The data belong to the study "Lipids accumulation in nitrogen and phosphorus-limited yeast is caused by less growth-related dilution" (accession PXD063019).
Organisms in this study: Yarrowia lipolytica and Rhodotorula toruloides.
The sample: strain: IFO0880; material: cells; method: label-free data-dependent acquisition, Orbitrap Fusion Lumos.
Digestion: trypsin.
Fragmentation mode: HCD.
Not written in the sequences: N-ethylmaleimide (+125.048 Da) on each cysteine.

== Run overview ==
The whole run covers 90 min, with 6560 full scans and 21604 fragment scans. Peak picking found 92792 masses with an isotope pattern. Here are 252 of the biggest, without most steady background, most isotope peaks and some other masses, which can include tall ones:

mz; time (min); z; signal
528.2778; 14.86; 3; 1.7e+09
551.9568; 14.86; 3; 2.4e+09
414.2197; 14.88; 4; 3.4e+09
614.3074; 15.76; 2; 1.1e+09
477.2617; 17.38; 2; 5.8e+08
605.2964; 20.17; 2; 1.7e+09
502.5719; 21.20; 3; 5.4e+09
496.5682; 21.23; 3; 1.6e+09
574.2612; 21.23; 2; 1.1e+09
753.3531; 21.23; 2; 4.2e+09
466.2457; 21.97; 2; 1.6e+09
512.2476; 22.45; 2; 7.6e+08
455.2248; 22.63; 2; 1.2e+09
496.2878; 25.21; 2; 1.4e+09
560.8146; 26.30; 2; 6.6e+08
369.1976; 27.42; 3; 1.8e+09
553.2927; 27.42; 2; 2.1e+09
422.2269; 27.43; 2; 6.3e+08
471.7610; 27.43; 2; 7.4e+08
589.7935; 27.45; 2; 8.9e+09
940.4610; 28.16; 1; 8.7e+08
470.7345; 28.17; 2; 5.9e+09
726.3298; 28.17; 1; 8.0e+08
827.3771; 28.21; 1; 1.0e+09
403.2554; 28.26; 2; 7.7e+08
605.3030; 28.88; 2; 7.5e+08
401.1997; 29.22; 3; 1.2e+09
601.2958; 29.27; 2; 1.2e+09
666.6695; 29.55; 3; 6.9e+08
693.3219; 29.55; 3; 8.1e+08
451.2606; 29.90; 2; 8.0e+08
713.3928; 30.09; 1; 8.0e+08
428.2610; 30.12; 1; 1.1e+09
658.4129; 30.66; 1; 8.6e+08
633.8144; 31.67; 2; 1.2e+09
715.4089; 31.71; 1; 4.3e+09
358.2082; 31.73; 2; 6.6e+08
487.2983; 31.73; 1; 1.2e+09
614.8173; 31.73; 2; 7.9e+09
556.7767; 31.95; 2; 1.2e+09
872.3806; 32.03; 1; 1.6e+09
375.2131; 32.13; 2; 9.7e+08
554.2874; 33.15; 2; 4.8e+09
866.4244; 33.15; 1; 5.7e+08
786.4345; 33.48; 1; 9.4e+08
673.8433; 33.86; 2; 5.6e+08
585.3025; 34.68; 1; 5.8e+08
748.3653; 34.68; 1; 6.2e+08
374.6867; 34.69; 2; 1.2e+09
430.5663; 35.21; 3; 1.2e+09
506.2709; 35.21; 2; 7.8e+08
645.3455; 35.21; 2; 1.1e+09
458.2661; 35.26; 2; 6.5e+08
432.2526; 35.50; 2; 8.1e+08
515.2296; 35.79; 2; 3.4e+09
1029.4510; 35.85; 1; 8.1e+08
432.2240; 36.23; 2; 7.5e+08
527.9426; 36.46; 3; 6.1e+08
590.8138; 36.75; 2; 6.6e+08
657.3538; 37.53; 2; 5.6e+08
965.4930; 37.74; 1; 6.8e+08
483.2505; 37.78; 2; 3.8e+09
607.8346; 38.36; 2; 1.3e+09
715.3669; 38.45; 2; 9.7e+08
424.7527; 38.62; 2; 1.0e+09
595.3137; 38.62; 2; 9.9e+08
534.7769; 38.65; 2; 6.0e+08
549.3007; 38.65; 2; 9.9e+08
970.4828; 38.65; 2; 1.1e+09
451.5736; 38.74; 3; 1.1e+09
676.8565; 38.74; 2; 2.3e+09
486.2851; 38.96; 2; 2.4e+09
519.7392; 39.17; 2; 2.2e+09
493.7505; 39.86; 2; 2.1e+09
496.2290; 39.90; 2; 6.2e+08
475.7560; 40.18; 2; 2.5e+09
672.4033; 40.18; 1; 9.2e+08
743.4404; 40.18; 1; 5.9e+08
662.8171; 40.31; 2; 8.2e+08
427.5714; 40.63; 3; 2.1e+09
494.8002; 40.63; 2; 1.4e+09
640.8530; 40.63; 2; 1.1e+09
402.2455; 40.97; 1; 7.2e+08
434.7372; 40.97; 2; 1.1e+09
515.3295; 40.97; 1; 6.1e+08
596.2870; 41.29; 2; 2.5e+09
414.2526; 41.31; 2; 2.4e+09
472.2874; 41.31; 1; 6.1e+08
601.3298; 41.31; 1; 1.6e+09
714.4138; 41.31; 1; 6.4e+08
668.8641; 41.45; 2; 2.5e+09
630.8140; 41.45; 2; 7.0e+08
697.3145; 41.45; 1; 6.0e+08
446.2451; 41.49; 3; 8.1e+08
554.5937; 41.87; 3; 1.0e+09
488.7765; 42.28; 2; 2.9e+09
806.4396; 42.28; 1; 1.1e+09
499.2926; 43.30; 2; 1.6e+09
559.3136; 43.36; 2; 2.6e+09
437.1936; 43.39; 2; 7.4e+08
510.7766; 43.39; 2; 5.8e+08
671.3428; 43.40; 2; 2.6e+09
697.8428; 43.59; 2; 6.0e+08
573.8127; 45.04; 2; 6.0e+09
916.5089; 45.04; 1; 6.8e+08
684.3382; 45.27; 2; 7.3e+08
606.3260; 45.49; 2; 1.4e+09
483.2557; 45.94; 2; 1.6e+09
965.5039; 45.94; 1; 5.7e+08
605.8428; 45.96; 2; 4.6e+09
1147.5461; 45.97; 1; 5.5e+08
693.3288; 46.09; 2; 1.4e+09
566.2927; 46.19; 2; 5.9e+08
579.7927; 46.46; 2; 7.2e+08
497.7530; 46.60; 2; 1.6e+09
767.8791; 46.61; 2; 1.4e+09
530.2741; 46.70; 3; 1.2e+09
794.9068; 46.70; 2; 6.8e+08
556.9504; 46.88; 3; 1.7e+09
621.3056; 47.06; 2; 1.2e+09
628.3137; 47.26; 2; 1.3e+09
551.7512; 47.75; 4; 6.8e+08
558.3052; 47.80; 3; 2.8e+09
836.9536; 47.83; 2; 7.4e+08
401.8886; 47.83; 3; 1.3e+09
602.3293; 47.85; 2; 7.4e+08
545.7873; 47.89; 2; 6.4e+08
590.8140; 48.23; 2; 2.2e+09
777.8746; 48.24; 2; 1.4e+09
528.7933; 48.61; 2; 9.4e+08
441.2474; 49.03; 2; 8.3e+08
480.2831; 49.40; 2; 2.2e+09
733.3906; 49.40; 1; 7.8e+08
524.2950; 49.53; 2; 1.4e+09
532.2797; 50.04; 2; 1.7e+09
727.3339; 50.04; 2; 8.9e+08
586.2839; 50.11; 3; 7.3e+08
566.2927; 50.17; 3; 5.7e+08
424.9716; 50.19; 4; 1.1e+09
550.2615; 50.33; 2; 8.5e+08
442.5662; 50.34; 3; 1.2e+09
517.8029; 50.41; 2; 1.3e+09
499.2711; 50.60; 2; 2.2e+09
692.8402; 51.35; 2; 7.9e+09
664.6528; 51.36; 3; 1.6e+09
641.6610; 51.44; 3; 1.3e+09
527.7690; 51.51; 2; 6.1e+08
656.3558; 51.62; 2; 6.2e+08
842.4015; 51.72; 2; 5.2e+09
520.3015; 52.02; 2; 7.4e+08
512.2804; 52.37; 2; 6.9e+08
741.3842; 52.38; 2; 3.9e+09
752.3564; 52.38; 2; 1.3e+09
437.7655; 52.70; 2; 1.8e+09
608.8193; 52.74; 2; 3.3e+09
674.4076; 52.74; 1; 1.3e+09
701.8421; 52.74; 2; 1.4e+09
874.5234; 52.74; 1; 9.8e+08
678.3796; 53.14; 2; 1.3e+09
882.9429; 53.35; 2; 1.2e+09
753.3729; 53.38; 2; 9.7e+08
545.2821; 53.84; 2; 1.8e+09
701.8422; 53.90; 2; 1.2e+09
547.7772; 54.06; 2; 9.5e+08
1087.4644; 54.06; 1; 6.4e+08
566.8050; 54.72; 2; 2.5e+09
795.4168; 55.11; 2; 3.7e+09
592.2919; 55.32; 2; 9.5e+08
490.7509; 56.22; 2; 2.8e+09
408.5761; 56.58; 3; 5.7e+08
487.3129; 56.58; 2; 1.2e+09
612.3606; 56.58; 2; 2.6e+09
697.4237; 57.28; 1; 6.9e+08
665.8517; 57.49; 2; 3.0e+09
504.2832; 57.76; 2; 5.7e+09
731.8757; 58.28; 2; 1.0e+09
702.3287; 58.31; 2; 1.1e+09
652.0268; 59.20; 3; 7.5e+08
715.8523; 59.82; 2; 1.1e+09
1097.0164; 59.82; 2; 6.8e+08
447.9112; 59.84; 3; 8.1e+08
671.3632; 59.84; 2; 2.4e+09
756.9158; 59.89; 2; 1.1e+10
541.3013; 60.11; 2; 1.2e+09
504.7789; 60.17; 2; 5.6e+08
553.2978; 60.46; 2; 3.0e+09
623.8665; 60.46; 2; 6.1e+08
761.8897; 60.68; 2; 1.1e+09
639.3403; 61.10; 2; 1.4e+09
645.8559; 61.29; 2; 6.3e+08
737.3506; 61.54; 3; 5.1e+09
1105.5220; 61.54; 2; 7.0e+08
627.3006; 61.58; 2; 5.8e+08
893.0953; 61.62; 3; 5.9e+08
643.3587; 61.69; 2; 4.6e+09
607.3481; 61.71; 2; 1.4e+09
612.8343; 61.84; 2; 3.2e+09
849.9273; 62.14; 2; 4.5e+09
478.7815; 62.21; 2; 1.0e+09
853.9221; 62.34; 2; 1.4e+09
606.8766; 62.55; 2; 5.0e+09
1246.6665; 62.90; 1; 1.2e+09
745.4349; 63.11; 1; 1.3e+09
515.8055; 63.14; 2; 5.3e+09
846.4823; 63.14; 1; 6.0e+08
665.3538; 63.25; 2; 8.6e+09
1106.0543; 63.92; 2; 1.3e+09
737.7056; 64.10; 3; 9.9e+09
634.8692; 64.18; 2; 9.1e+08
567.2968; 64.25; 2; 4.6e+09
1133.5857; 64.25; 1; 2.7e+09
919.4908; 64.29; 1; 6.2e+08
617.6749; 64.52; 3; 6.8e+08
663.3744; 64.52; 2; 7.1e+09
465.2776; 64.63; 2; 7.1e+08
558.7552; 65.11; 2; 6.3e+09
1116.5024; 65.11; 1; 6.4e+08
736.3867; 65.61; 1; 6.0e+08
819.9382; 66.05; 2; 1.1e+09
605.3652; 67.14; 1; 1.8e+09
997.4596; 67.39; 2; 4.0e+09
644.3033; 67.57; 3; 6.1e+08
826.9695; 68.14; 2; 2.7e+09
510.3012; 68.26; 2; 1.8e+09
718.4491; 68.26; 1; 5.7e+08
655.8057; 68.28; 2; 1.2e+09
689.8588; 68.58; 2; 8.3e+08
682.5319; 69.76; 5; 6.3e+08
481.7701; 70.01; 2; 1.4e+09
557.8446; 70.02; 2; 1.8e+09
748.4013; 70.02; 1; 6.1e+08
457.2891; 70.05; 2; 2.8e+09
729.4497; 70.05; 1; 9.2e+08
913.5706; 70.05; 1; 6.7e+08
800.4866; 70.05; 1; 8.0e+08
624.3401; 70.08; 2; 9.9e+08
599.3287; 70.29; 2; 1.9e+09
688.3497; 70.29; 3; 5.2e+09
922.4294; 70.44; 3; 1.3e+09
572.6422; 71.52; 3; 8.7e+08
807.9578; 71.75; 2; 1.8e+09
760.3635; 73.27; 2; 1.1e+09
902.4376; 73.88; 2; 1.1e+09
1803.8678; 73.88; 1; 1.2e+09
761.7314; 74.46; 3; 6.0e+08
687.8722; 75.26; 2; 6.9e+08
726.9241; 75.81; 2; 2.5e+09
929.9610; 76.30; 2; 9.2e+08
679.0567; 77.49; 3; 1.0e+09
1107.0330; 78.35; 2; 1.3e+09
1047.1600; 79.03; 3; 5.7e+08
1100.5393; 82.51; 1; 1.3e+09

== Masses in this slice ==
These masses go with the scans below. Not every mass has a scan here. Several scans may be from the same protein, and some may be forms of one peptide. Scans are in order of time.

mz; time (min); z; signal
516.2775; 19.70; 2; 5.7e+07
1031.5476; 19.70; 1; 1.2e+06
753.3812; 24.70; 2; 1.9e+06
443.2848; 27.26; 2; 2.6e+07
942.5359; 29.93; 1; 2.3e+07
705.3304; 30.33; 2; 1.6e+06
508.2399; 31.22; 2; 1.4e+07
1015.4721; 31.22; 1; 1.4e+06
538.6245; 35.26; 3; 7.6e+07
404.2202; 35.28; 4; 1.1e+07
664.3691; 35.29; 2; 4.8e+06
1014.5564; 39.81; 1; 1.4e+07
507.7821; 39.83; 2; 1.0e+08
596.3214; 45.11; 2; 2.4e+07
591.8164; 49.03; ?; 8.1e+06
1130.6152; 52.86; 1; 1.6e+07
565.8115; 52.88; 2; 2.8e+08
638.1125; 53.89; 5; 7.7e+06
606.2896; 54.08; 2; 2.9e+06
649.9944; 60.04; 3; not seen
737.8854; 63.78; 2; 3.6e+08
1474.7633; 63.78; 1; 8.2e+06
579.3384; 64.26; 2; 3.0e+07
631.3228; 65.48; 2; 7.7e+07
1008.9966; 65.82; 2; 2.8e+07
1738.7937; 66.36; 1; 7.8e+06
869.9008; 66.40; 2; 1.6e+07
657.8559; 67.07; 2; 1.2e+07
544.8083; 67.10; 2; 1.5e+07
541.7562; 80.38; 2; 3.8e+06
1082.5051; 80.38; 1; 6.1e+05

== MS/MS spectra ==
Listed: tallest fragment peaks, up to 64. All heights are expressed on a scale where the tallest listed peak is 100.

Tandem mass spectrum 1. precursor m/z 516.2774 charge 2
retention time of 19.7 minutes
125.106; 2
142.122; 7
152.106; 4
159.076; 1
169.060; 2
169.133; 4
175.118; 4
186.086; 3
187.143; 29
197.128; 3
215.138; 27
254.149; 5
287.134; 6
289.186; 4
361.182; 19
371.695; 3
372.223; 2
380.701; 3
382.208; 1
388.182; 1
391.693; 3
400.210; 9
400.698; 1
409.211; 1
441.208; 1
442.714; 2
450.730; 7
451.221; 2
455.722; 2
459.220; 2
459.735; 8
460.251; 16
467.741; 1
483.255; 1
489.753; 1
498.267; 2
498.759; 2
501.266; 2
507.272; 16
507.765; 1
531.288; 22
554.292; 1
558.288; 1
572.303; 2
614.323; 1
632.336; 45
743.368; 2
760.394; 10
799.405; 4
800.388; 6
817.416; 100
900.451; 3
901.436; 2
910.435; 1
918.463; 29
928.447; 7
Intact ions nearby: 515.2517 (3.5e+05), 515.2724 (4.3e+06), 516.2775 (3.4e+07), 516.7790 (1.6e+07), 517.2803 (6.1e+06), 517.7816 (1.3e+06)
Annotation: 159.08 (internal TG) | 175.12 (y1) | 186.09 (internal GQ) | 187.14 (a2) | 197.13 (b2-H2O) | 215.14 (b2) | 254.15 (b3-H2O) | 287.13 (y2-NH3) | 361.18 (y3) | 371.70 (y7-H2O^2) | 380.70 (y7^2) | 382.21 (b4-H2O) | 388.18 (internal TGQT) | 400.21 (y8-H2O^2) | 400.70 (y8-NH3^2) | 409.21 (y8^2) | 450.73 (y9-H2O^2) | 451.22 (y9-NH3^2) | 459.74 (y9^2) | 460.25 (y4) | 483.26 (b5-H2O) | 501.27 (b5) | 507.27 (precursor-H2O^2) | 507.77 (precursor-NH3^2) | 531.29 (y5) | 554.29 (b6-H2O) | 572.30 (b6) | 614.32 (y6-H2O) | 632.34 (y6) | 743.37 (y7-NH3) | 760.39 (y7) | 799.41 (y8-H2O) | 800.39 (y8-NH3) | 817.42 (y8) | 900.45 (y9-H2O) | 901.44 (y9-NH3) | 918.46 (y9)
Interpretation: LTGQTAVGER [confident]

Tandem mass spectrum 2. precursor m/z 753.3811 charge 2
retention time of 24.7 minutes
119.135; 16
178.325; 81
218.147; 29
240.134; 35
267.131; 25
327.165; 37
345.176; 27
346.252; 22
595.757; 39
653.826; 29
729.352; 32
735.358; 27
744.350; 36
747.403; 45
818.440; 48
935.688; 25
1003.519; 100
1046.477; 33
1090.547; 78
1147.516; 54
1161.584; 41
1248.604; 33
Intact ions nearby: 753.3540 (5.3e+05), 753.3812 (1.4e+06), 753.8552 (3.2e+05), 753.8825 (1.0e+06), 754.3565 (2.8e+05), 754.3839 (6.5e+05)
Annotation: 218.15 (y2) | 240.13 (b3-H2O) | 327.17 (b4-H2O) | 345.18 (b4) | 747.40 (y8) | 818.44 (y9) | 1003.52 (y11) | 1090.55 (y12) | 1161.58 (y13) | 1248.60 (y14)
Interpretation: ASVSASGQASSAANVAK [fairly confident]

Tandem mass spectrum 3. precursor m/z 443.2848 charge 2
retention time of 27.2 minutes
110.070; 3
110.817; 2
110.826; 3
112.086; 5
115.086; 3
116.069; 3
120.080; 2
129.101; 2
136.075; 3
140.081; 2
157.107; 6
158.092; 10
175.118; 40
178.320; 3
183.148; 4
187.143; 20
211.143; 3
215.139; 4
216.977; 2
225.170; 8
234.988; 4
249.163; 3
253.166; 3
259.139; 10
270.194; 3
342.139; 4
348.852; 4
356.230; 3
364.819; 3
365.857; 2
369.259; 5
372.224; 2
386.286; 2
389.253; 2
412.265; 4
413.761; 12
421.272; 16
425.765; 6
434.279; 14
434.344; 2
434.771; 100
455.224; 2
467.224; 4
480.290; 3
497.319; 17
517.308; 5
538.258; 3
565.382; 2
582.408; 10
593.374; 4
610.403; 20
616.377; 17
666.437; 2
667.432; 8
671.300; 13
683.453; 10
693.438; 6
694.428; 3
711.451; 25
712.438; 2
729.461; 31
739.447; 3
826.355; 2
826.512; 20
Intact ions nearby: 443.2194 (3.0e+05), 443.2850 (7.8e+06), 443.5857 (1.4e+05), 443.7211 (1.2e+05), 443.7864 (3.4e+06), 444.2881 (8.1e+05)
Annotation: 112.09 (R-NH3 immonium) | 157.11 (y1-H2O) | 158.09 (y1-NH3) | 175.12 (y1) | 187.14 (internal LT-CO) | 215.14 (internal LT) | 249.16 (b4^2) | 253.17 (b2-NH3) | 259.14 (y2-NH3) | 270.19 (b2) | 356.23 (b6^2) | 369.26 (b3) | 372.22 (y3-NH3) | 389.25 (y3) | 434.28 (precursor-H2O^2) | 434.77 (precursor-NH3^2) | 480.29 (b4-NH3) | 497.32 (b4) | 517.31 (y4) | 582.41 (a5) | 593.37 (b5-NH3) | 610.40 (b5) | 616.38 (y5) | 683.45 (a6) | 693.44 (b6-H2O) | 694.43 (b6-NH3) | 711.45 (b6) | 712.44 (y6-NH3) | 729.46 (y6)
Interpretation: RLVQLTR [confident]

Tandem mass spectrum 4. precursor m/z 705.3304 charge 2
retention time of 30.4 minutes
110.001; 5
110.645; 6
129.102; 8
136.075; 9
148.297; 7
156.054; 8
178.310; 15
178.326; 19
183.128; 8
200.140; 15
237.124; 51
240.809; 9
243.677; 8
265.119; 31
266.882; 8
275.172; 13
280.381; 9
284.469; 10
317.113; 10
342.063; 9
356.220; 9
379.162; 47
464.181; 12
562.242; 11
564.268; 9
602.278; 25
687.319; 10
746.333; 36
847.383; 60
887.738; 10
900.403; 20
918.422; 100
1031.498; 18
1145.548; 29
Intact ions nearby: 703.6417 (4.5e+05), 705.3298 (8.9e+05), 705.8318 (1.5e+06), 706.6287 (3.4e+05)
Annotation: 129.10 (y1-H2O) | 136.08 (Y immonium) | 237.12 (a2) | 265.12 (b2) | 275.17 (y2) | 379.16 (b3) | 564.27 (y11-H2O^2) | 602.28 (y5) | 746.33 (y7) | 847.38 (y8) | 900.40 (y9-H2O) | 918.42 (y9) | 1031.50 (y10) | 1145.55 (y11)
Interpretation: TYNIATGSPDDQK [confident]

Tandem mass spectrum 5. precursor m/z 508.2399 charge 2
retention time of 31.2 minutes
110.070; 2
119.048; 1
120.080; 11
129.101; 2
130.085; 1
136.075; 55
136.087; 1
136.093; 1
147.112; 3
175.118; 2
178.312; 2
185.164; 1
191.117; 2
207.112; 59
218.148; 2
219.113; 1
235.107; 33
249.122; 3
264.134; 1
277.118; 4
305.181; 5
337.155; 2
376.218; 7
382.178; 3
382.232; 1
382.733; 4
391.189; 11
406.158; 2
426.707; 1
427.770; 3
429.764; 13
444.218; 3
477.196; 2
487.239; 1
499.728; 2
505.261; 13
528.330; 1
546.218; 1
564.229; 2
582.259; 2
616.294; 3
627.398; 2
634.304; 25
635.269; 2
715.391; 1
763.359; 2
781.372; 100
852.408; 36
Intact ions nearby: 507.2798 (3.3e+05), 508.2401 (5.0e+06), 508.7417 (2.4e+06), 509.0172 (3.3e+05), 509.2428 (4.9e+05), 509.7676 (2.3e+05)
Annotation: 120.08 (F immonium) | 129.10 (y1-H2O) | 130.09 (y1-NH3) | 136.08 (Y immonium) | 147.11 (y1) | 191.12 (internal AF-CO) | 207.11 (a2) | 218.15 (y2) | 219.11 (internal AF) | 235.11 (b2) | 249.12 (internal FE-CO) | 277.12 (internal FE) | 305.18 (y3) | 376.22 (y4) | 382.18 (b3) | 391.19 (y7^2) | 406.16 (internal FEE) | 426.71 (y8^2) | 477.20 (internal AFEE) | 499.73 (precursor-NH3^2) | 505.26 (y5) | 616.29 (y6-H2O) | 634.30 (y6) | 763.36 (y7-H2O) | 781.37 (y7) | 852.41 (y8)
Interpretation: YAFEEASAK [confident]

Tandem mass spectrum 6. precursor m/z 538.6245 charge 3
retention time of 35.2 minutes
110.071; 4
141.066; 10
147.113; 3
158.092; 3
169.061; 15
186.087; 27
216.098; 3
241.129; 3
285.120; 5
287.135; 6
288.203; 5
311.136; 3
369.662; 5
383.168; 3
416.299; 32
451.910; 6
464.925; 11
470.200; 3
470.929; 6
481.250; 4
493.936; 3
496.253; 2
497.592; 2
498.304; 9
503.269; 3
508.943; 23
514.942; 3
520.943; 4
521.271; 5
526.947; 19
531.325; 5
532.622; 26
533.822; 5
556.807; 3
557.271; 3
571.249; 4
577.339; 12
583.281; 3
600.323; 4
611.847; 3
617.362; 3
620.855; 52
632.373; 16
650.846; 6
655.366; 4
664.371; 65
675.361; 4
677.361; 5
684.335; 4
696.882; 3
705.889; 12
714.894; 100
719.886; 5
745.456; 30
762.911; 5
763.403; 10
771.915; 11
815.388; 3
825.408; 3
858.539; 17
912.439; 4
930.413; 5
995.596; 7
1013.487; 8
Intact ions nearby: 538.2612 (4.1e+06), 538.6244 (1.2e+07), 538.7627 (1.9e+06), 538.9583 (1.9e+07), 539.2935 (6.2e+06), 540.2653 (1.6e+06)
Annotation: 110.07 (H immonium) | 147.11 (y1) | 158.09 (a2) | 169.06 (b2-NH3) | 186.09 (b2) | 216.10 (internal NT) | 287.14 (b3) | 369.66 (b8-H2O^2) | 383.17 (internal SSAH) | 416.30 (y3) | 498.30 (y8^2) | 514.94 (y14^3) | 531.33 (y4) | 532.62 (precursor-H2O^3) | 533.82 (y9^2) | 577.34 (y10^2) | 611.85 (y11-H2O^2) | 620.86 (y11^2) | 632.37 (y5) | 655.37 (y12-H2O^2) | 664.37 (y12^2) | 705.89 (y13-H2O^2) | 714.89 (y13^2) | 745.46 (y6) | 762.91 (y14-H2O^2) | 763.40 (y14-NH3^2) | 771.92 (y14^2) | 858.54 (y7) | 995.60 (y8)
Interpretation: ANTSSSAHILTDLRK [confident]

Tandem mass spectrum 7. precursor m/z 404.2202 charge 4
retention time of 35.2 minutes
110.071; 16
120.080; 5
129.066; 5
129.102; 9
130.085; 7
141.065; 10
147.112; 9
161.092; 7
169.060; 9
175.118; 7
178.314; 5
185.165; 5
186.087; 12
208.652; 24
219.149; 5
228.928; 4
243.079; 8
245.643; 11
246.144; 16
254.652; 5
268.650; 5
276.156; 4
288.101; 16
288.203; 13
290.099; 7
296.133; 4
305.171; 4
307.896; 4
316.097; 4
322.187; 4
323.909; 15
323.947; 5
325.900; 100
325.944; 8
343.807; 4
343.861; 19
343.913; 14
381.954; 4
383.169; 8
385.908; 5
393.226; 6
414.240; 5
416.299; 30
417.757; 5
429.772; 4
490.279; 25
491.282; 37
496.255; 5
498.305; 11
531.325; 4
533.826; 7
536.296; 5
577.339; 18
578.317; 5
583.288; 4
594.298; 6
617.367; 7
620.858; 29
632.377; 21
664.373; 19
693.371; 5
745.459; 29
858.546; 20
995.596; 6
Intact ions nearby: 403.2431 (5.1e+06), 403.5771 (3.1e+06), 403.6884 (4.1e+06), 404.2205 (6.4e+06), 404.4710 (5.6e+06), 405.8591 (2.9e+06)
Same neutral mass as scan 6, at another charge and at about the same time. Recurring here: scan 6's y6, y7, y8, y8^2, y9^2, y10^2, y11^2 and y12^2.
Annotation: 110.07 (H immonium) | 129.10 (y1-H2O) | 130.09 (y1-NH3) | 147.11 (y1) | 169.06 (b2-NH3) | 186.09 (b2) | 208.65 (y3^2) | 322.19 (internal AHI) | 383.17 (internal SSAH) | 414.24 (y11^3) | 416.30 (y3) | 429.77 (y7^2) | 498.31 (y8^2) | 531.33 (y4) | 533.83 (y9^2) | 577.34 (y10^2) | 620.86 (y11^2) | 632.38 (y5) | 664.37 (y12^2) | 745.46 (y6) | 858.55 (y7) | 995.60 (y8)
Interpretation: ANTSSSAHILTDLRK [confident]

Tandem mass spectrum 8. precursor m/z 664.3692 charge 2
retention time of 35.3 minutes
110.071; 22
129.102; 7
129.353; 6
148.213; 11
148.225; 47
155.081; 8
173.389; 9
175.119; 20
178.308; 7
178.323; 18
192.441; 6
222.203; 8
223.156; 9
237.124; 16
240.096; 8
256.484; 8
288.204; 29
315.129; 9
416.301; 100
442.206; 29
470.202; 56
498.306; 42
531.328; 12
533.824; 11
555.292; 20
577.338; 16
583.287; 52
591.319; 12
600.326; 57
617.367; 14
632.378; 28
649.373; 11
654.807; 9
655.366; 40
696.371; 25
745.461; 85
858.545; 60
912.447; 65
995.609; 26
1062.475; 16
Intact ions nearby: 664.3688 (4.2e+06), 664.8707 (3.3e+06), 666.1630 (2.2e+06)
Compared with scan 6, this peptide measures about 286.13 Da lighter. The two peak together, so the shorter may have broken off the longer in the ion source. The peaks in common include that scan's y4, y5, y6, y7, y8, y8^2, y9^2 and y10^2.
Annotation: 110.07 (H immonium) | 129.10 (y1-H2O) | 315.13 (b4-H2O) | 416.30 (y3) | 442.21 (a5) | 470.20 (b5) | 498.31 (y8^2) | 531.33 (y4) | 533.82 (y9^2) | 555.29 (a6) | 577.34 (y10^2) | 583.29 (b6) | 591.32 (b11^2) | 632.38 (y5) | 655.37 (precursor-H2O^2) | 696.37 (b7) | 745.46 (y6) | 858.55 (y7) | 912.45 (b9) | 995.61 (y8)
Interpretation: SSSAHILTDLRK [confident]

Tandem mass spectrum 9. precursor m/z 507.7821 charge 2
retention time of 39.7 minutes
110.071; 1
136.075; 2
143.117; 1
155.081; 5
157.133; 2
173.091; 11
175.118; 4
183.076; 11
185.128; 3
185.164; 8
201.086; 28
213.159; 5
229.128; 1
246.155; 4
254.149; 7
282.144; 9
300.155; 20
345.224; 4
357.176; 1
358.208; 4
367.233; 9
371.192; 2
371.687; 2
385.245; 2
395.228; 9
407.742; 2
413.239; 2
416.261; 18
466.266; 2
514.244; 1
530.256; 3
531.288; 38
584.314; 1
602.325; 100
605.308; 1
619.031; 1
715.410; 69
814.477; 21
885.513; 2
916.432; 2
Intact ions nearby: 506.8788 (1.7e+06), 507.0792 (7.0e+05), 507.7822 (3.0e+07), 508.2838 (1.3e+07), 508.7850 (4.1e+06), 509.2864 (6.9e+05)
Annotation: 157.13 (internal IA-CO) | 173.09 (a2) | 175.12 (y1) | 183.08 (b2-H2O) | 185.13 (internal IA) | 185.16 (internal VI-CO) | 201.09 (b2) | 213.16 (internal VI) | 229.13 (y2-NH3) | 246.16 (y2) | 282.14 (b3-H2O) | 300.16 (b3) | 345.22 (y3) | 357.18 (internal ADAV) | 358.21 (y7^2) | 371.19 (internal IADA) | 385.25 (a4) | 395.23 (b4-H2O) | 407.74 (y8^2) | 413.24 (b4) | 416.26 (y4) | 466.27 (b5-H2O) | 531.29 (y5) | 584.31 (y6-H2O) | 602.33 (y6) | 715.41 (y7) | 814.48 (y8) | 885.51 (y9)
Interpretation: EAVIADAVAR [confident]

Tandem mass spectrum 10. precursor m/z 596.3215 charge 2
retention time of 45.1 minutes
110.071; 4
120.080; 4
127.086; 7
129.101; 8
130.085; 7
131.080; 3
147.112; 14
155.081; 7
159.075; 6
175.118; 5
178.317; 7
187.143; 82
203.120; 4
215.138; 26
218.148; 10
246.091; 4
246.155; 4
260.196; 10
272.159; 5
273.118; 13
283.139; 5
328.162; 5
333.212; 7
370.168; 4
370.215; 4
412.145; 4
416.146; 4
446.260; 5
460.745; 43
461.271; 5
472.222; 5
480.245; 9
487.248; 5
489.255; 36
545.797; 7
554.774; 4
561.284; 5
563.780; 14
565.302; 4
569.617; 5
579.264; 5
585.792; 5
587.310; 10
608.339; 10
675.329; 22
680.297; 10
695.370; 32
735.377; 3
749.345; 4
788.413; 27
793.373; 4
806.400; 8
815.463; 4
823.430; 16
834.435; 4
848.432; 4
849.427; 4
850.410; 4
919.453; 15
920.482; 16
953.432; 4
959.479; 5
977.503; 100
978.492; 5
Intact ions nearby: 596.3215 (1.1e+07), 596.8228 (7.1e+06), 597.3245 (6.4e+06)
Annotation: 120.08 (F immonium) | 127.09 (internal GP-CO) | 129.10 (y1-H2O) | 130.09 (y1-NH3) | 147.11 (y1) | 155.08 (internal GP) | 187.14 (a2) | 215.14 (b2) | 272.16 (b3) | 283.14 (internal GPQ) | 333.21 (y3) | 370.17 (internal GPQS) | 460.75 (y8^2) | 461.27 (y4) | 480.25 (b5-NH3) | 489.26 (y9^2) | 545.80 (y10^2) | 587.31 (precursor-H2O^2) | 608.34 (y5) | 695.37 (y6) | 806.40 (y7-NH3) | 823.43 (y7) | 920.48 (y8) | 977.50 (y9)
Interpretation: TLGPQSFQSVK [confident]

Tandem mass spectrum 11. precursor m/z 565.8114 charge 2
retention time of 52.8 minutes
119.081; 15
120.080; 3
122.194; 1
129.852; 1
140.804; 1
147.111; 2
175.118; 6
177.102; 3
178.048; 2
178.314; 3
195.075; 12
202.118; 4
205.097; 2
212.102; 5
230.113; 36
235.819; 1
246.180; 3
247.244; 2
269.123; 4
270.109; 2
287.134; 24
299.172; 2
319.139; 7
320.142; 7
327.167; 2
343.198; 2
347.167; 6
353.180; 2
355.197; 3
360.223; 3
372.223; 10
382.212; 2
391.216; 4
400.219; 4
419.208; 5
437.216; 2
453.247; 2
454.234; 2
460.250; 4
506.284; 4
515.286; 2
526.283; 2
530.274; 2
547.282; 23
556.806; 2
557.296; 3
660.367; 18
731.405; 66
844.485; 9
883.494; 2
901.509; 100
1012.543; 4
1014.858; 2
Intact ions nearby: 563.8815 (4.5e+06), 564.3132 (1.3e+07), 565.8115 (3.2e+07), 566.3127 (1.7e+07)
Annotation: 175.12 (y1) | 202.12 (a2) | 212.10 (b2-H2O) | 230.11 (b2) | 269.12 (b3-H2O) | 270.11 (b3-NH3) | 287.13 (b3) | 299.17 (internal QGI) | 347.17 (y3) | 372.22 (a4) | 382.21 (b4-H2O) | 400.22 (b4) | 453.25 (b5-H2O) | 454.23 (b5-NH3) | 460.25 (y4) | 506.28 (y10-H2O^2) | 515.29 (y10^2) | 547.28 (y5) | 556.81 (precursor-H2O^2) | 557.30 (precursor-NH3^2) | 660.37 (y6) | 731.41 (y7) | 844.49 (y8) | 883.49 (y9-H2O) | 901.51 (y9) | 1012.54 (y10-NH3)
Interpretation: TQGIALSLGDR [confident]

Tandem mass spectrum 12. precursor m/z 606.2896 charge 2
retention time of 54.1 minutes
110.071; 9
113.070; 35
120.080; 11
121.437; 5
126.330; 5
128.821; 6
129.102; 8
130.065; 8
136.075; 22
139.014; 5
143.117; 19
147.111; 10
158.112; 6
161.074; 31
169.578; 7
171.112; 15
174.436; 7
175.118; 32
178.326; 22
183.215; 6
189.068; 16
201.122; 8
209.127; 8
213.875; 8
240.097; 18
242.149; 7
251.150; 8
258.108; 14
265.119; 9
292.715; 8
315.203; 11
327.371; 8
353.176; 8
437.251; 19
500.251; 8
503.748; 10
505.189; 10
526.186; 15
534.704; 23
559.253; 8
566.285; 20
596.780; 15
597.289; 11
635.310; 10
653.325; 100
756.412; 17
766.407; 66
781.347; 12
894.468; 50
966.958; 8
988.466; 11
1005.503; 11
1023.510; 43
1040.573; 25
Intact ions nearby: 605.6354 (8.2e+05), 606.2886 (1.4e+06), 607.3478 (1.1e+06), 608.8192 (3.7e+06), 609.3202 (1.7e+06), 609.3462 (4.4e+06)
Annotation: 136.08 (Y immonium) | 161.07 (a2) | 175.12 (y1) | 189.07 (b2) | 201.12 (internal LS) | 240.10 (internal EQ-H2O) | 242.15 (internal QL) | 258.11 (internal EQ) | 437.25 (y3) | 503.75 (y8-NH3^2) | 559.25 (b5) | 566.29 (y4) | 597.29 (precursor-H2O^2) | 635.31 (y5-H2O) | 653.33 (y5) | 766.41 (y6) | 894.47 (y7) | 1005.50 (y8-H2O) | 1023.51 (y8)
Interpretation: GMEQLSEYVR [confident]

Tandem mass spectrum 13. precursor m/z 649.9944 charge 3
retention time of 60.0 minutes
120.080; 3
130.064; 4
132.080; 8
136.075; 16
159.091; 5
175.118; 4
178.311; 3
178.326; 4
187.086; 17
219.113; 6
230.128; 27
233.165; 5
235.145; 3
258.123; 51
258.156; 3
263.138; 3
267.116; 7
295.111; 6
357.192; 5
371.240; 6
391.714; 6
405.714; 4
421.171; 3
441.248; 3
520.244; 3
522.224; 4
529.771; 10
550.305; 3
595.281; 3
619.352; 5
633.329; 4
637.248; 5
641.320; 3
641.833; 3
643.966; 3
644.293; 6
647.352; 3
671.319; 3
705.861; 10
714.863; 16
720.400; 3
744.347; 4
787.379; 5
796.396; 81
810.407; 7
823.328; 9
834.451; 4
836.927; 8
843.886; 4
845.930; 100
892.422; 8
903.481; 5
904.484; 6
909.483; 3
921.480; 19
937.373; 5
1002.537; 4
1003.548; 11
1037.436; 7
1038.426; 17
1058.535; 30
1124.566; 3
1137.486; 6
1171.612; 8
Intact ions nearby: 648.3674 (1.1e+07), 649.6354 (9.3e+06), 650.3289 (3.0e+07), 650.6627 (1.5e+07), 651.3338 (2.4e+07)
Annotation: 120.08 (F immonium) | 136.08 (Y immonium) | 159.09 (W immonium) | 175.12 (y1) | 230.13 (a2) | 235.15 (internal VY-CO) | 258.12 (b2) | 263.14 (internal VY) | 357.19 (b3) | 371.24 (y3) | 421.17 (internal YEQ) | 529.77 (y9^2) | 619.35 (y5) | 641.83 (y11-NH3^2) | 705.86 (y12-H2O^2) | 714.86 (y12^2) | 720.40 (y6) | 796.40 (y13^2) | 834.45 (y7) | 836.93 (y14-H2O^2) | 845.93 (y14^2) | 921.48 (y8) | 1058.54 (y9) | 1171.61 (y10)
Interpretation: AWVYEQIHSNTFTPVR [confident]

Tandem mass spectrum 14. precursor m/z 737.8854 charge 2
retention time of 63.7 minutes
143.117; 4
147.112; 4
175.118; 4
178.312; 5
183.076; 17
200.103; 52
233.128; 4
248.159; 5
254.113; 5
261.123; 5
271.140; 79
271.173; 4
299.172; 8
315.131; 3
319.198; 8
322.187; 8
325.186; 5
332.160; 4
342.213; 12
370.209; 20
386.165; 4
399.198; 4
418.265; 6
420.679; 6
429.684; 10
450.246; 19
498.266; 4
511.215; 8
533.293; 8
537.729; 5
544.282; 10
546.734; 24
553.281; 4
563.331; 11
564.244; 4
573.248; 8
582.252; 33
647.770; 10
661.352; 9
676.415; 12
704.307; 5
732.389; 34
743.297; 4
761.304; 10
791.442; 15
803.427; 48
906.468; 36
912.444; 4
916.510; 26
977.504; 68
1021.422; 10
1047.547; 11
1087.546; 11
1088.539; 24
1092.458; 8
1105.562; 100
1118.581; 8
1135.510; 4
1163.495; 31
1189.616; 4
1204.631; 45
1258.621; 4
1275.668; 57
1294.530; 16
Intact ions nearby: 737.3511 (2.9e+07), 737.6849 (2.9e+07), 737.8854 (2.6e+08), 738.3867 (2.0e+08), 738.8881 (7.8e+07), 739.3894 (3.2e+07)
Annotation: 175.12 (y1) | 183.08 (b2-NH3) | 200.10 (b2) | 254.11 (b3-NH3) | 271.14 (b3) | 299.17 (internal QAV) | 315.13 (internal QAD) | 322.19 (y2) | 342.21 (a4) | 370.21 (b4) | 450.25 (y3) | 498.27 (b5) | 544.28 (y9-H2O^2) | 553.28 (y9^2) | 563.33 (y4) | 676.42 (y5) | 791.44 (y6) | 906.47 (y7) | 912.44 (b9) | 977.50 (y8) | 1087.55 (y9-H2O) | 1088.54 (y9-NH3) | 1105.56 (y9) | 1204.63 (y10) | 1275.67 (y11)
Interpretation: AQAVQADDLIQFR [confident]
Likely interfering peptide: ADRDESSPYAAMLAAQDVATK [z=3] - 147.11 (y1) | 248.16 (y2) | 319.20 (y3) | 418.27 (y4) | 533.29 (y5) | 661.35 (y6) | 732.39 (y7) | 761.30 (b7) | 803.43 (y8) | 916.51 (y9) | 1021.42 (b9) | 1047.55 (y10) | 1092.46 (b10) | 1118.58 (y11) | 1163.50 (b11) | 1189.62 (y12) | 1294.53 (b12)

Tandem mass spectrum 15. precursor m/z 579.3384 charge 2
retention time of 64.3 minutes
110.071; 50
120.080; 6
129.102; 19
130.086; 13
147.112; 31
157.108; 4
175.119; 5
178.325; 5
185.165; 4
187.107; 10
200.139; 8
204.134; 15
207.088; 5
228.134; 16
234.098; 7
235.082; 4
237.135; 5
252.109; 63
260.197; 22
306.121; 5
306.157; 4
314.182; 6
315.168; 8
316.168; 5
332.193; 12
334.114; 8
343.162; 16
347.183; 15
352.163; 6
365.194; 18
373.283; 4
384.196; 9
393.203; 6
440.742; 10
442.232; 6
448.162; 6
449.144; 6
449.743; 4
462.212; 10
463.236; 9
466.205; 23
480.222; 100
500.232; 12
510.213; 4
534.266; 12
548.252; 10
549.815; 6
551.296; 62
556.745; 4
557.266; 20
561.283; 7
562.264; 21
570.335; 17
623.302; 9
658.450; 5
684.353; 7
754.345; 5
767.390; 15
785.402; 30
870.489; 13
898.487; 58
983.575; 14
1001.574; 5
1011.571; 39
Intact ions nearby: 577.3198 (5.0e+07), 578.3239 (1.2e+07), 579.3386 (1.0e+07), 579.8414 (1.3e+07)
Annotation: 129.10 (y1-H2O) | 130.09 (y1-NH3) | 147.11 (y1) | 237.14 (b2-NH3) | 260.20 (y2) | 373.28 (y3) | 384.20 (b7-H2O^2) | 393.20 (b7^2) | 440.74 (b8-H2O^2) | 449.74 (b8^2) | 500.23 (b4) | 570.34 (precursor-H2O^2) | 658.45 (y6) | 684.35 (b6) | 767.39 (b7-H2O) | 785.40 (b7) | 870.49 (a8) | 898.49 (b8) | 983.58 (y9-H2O) | 1001.57 (y9) | 1011.57 (b9)
Interpretation: RPMDLATLLK [fairly confident]

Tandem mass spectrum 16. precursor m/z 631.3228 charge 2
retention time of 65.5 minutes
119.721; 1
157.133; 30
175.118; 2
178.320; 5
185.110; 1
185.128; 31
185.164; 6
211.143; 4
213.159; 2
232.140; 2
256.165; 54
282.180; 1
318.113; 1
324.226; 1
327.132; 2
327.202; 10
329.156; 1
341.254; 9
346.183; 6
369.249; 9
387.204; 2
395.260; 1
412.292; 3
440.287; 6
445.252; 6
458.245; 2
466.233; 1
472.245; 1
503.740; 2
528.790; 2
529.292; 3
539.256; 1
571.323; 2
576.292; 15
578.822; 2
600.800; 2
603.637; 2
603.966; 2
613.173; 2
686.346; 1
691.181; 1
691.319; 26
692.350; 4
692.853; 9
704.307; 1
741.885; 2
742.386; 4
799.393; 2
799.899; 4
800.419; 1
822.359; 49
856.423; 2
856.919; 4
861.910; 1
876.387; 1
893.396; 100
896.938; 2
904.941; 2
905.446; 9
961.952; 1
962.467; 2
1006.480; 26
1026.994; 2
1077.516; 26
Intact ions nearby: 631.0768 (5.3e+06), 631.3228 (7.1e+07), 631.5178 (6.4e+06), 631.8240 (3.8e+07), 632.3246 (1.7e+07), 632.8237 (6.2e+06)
Annotation: 157.13 (a2) | 175.12 (y1) | 185.13 (b2) | 232.14 (y2) | 256.17 (b3) | 318.11 (internal AMD) | 329.16 (y3-NH3) | 341.25 (a4) | 346.18 (y3) | 369.25 (b4) | 387.20 (internal AIAM) | 412.29 (a5) | 440.29 (b5) | 445.25 (y4) | 503.74 (y9^2) | 539.26 (y10^2) | 571.32 (b6) | 576.29 (y5) | 686.35 (b7) | 691.32 (y6) | 822.36 (y7) | 893.40 (y8) | 1006.48 (y9) | 1077.52 (y10)
Interpretation: ALAIAMDMVNGR [confident]

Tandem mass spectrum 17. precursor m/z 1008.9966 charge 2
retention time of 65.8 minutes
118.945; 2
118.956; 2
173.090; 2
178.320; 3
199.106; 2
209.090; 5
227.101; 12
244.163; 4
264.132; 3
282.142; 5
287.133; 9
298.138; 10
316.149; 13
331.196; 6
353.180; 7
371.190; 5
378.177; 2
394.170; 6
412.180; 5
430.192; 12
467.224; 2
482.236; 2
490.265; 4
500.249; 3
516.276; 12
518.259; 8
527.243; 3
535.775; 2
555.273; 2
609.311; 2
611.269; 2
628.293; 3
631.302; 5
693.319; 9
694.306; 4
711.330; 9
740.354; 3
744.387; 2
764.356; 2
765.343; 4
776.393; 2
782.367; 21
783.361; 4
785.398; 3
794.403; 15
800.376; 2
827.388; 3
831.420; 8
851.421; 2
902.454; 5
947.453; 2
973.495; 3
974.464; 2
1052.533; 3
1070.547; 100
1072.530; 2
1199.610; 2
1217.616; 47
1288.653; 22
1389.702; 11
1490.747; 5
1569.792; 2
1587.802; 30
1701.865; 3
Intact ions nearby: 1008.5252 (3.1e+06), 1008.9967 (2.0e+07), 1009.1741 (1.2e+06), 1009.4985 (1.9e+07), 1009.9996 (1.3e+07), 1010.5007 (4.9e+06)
Annotation: 173.09 (internal TA) | 199.11 (internal PT) | 227.10 (b2-H2O) | 244.16 (y2) | 287.13 (internal TAN) | 298.14 (b3-H2O) | 316.15 (b3) | 331.20 (y3) | 371.19 (internal PTTA) | 412.18 (b4-H2O) | 430.19 (b4) | 516.28 (y5) | 518.26 (internal PTTAF) | 527.24 (b5) | 535.78 (y11^2) | 555.27 (internal PAASID) | 609.31 (y12^2) | 611.27 (b6-NH3) | 628.29 (b6) | 631.30 (y6) | 711.33 (b7-H2O) | 744.39 (y7) | 782.37 (b8-H2O) | 783.36 (b8-NH3) | 785.40 (y16-H2O^2) | 794.40 (y16^2) | 800.38 (b8) | 831.42 (y8) | 851.42 (y17^2) | 902.45 (y9) | 947.45 (b9) | 973.50 (y10) | 1052.53 (y11-H2O) | 1070.55 (y11) | 1199.61 (y12-H2O) | 1217.62 (y12) | 1288.65 (y13) | 1389.70 (y14) | 1490.75 (y15) | 1569.79 (y16-H2O) | 1587.80 (y16)
Interpretation: [Acetyl]-TTANPTTAFPAASIDGQSPK [confident]

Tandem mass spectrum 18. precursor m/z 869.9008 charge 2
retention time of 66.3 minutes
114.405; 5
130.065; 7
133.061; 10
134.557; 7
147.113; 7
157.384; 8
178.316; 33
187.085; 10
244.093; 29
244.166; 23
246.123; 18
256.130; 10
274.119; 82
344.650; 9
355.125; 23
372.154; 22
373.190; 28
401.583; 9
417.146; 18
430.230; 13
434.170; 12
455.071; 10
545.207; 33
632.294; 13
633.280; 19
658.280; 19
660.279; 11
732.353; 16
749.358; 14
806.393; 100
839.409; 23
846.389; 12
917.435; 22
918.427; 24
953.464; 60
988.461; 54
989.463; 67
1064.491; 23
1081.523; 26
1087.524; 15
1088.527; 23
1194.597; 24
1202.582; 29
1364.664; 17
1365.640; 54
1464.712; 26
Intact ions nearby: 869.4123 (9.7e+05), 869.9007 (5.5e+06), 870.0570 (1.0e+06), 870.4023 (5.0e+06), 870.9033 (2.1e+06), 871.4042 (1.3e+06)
Annotation: 147.11 (y1) | 372.15 (internal DQQ) | 373.19 (internal QFP) | 417.15 (b3) | 545.21 (b4) | 658.28 (b5) | 806.39 (y8) | 953.46 (y9) | 1064.49 (y10-NH3) | 1081.52 (y10) | 1194.60 (y11)
Interpretation: [Acetyl]-MDQQLQFPSTSTADK [fairly confident]

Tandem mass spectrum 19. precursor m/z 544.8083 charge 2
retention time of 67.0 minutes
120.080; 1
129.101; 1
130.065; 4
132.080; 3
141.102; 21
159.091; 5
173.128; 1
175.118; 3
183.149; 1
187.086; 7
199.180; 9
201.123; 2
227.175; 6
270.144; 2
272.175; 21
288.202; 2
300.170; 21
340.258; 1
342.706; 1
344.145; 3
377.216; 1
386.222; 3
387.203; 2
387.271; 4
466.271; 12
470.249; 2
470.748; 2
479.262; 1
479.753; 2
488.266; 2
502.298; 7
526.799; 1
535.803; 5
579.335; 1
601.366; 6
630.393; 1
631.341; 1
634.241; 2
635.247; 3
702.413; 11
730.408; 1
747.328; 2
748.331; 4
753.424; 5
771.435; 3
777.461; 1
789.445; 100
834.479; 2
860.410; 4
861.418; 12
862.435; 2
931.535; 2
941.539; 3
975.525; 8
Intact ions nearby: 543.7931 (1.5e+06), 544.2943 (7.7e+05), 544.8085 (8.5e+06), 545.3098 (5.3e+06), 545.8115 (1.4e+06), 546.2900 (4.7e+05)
Annotation: 159.09 (W immonium) | 173.13 (internal TV-CO) | 175.12 (y1) | 201.12 (internal TV) | 272.18 (a2) | 288.20 (y2) | 300.17 (b2) | 342.71 (y6-H2O^2) | 386.22 (y7-H2O^2) | 387.20 (b3) | 387.27 (y3) | 479.26 (y8-H2O^2) | 479.75 (y8-NH3^2) | 488.27 (y8^2) | 502.30 (y4) | 535.80 (precursor-H2O^2) | 601.37 (y5) | 702.41 (y6) | 771.44 (y7-H2O) | 789.45 (y7) | 975.53 (y8)
Interpretation: LWSTVDVLR [confident]

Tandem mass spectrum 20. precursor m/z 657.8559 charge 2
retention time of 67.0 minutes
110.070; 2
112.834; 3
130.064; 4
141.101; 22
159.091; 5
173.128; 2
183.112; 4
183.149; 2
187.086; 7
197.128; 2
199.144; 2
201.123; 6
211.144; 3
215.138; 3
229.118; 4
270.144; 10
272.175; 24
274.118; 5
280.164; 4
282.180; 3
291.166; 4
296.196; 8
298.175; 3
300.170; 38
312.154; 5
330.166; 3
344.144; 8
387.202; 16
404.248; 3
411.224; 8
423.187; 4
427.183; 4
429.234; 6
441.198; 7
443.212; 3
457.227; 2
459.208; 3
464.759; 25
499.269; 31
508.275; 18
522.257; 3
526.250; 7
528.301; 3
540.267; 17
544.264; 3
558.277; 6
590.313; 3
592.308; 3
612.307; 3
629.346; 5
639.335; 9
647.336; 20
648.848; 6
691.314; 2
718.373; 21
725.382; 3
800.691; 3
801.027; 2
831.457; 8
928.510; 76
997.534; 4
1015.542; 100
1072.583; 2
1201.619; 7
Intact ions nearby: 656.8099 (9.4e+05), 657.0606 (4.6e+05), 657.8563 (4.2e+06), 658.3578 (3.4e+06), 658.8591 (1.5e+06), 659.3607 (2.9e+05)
Annotation: none made
Interpretation: no confident match

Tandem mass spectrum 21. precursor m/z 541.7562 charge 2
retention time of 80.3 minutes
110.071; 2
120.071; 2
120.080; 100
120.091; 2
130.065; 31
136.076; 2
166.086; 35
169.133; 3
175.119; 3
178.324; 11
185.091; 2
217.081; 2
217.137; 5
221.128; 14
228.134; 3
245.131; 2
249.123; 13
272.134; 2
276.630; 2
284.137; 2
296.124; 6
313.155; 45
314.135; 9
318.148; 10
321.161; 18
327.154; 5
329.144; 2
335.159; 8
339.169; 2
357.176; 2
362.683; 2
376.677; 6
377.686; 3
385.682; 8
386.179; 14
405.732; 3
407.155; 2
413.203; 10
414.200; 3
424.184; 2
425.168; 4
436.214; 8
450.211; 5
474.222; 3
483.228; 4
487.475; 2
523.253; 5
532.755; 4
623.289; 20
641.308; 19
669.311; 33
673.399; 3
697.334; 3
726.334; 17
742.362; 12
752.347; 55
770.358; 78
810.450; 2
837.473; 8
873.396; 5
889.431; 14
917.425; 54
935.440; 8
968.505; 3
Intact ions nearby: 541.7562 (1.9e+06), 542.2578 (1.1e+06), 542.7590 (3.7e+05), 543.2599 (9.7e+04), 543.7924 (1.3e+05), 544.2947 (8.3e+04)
Annotation: 120.08 (F immonium) | 166.09 (y1) | 221.13 (internal TF-CO) | 249.12 (internal TF) | 272.13 (b2) | 284.14 (internal PW) | 313.16 (y2) | 335.16 (b5^2) | 376.68 (b6-H2O^2) | 385.68 (b6^2) | 386.18 (b3) | 414.20 (y3) | 450.21 (b7-H2O^2) | 483.23 (b4) | 532.76 (precursor-H2O^2) | 669.31 (b5) | 697.33 (y5) | 742.36 (a6) | 752.35 (b6-H2O) | 770.36 (b6) | 889.43 (a7) | 917.43 (b7)
Interpretation: RDNPWTFF [confident]

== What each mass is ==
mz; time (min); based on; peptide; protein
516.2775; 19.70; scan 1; LTGQTAVGER; DNA helicase (A0A0K3C8U2)
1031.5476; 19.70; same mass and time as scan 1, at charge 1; LTGQTAVGER; DNA helicase (A0A0K3C8U2)
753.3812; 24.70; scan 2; ASVSASGQASSAANVAK; BY PROTMAP: gi|472583750|gb|EMS21374.1| ubiquitin-conjugating enzyme E2 C [Rhodosporidium toruloides NP11] gi|647402168|emb|CDR48448.1| RHTO0S18e00276g1_1 [Rhodosporidium toruloides] (A0A0K3C9Q0)
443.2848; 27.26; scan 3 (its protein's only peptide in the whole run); RLVQLTR; Acyl-coenzyme A oxidase (A0A061B6E1) (rests on one peptide)
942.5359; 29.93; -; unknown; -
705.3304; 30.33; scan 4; TYNIATGSPDDQK; DNA helicase (A0A0K3C8U2)
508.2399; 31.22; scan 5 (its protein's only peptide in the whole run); YAFEEASAK; N-acetyl-D-glucosamine kinase (A0A0K3CLD4) (rests on one peptide)
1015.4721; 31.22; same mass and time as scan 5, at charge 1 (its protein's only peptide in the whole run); YAFEEASAK; N-acetyl-D-glucosamine kinase (A0A0K3CLD4) (rests on one peptide)
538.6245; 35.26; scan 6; ANTSSSAHILTDLRK; DNA helicase (A0A0K3C8U2)
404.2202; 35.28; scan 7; ANTSSSAHILTDLRK; DNA helicase (A0A0K3C8U2)
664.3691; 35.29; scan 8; SSSAHILTDLRK; DNA helicase (A0A0K3C8U2)
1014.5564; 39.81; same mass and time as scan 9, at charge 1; EAVIADAVAR; DNA polymerase (A0A511K7V3)
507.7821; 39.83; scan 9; EAVIADAVAR; DNA polymerase (A0A511K7V3)
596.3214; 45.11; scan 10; TLGPQSFQSVK; Coatomer subunit beta (A0A0K3CQN5)
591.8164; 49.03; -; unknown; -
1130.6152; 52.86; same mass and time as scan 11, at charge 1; TQGIALSLGDR; Coatomer subunit beta (A0A0K3CQN5)
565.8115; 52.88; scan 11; TQGIALSLGDR; Coatomer subunit beta (A0A0K3CQN5)
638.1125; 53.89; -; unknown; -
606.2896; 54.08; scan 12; GMEQLSEYVR; Replication factor C subunit 4 (A0A061B0W2)
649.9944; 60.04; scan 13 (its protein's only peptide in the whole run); AWVYEQIHSNTFTPVR; Uncharacterized protein (A0A0K3CQ61) (rests on one peptide)
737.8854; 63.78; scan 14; AQAVQADDLIQFR; Coatomer subunit beta (A0A0K3CQN5)
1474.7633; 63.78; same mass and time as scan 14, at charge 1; AQAVQADDLIQFR; Coatomer subunit beta (A0A0K3CQN5)
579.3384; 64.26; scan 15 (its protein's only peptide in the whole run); RPMDLATLLK; BY PROTMAP: gi|472583042|gb|EMS20704.1| transcriptional activator SPT7 [Rhodosporidium toruloides NP11] gi|647396623|emb|CDR39062.1| RHTO0S04e00430g1_1 [Rhodosporidium toruloides] (A0A0K3CPL5) (rests on one peptide)
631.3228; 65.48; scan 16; ALAIAMDMVNGR; Coatomer subunit beta (A0A0K3CQN5)
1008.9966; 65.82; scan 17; [Acetyl]-TTANPTTAFPAASIDGQSPK; BY PROTMAP: gi|472583750|gb|EMS21374.1| ubiquitin-conjugating enzyme E2 C [Rhodosporidium toruloides NP11] gi|647402168|emb|CDR48448.1| RHTO0S18e00276g1_1 [Rhodosporidium toruloides] (A0A0K3C9Q0)
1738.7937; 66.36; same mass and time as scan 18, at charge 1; [Acetyl]-MDQQLQFPSTSTADK; Replication factor C subunit 4 (A0A061B0W2)
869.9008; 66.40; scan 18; [Acetyl]-MDQQLQFPSTSTADK; Replication factor C subunit 4 (A0A061B0W2)
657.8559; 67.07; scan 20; unknown; -
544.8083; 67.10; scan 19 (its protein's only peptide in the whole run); LWSTVDVLR; Hydrolase (A0A2T0AIW2) (rests on one peptide)
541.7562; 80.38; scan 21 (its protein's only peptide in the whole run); RDNPWTFF; Proteophosphoglycan ppg4 (A0A2S9ZYJ9) (rests on one peptide)
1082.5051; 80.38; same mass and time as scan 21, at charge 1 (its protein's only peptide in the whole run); RDNPWTFF; Proteophosphoglycan ppg4 (A0A2S9ZYJ9) (rests on one peptide)

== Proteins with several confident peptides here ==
- Scans 1, 4, 6, 7 and 8: 4 peptides of DNA helicase (FGENESH: predicted gene_2.97, A0A0K3C8U2). These scans cover residues 803-815, 1013-1027 and 1147-1156 of its 1311 residues.
- Scans 2 and 17: 2 peptides of BY PROTMAP: gi|472583750|gb|EMS21374.1| ubiquitin-conjugating enzyme E2 C [Rhodosporidium toruloides NP11] gi|647402168|emb|CDR48448.1| RHTO0S18e00276g1_1 [Rhodosporidium toruloides] (FGENESH: predicted gene_4.121, A0A0K3C9Q0). These scans cover residues 2-38 of its 184 residues.
- Scans 10, 11, 14 and 16: 4 peptides of Coatomer subunit beta (FGENESH: predicted gene_17.7, A0A0K3CQN5). These scans cover residues 344-355, 694-706, 806-816 and 958-968 of its 977 residues.
- Scans 12 and 18: 2 peptides of Replication factor C subunit 4 (RHTO0S_08e02564g, A0A061B0W2). These scans cover residues 1-15 and 299-308 of its 359 residues.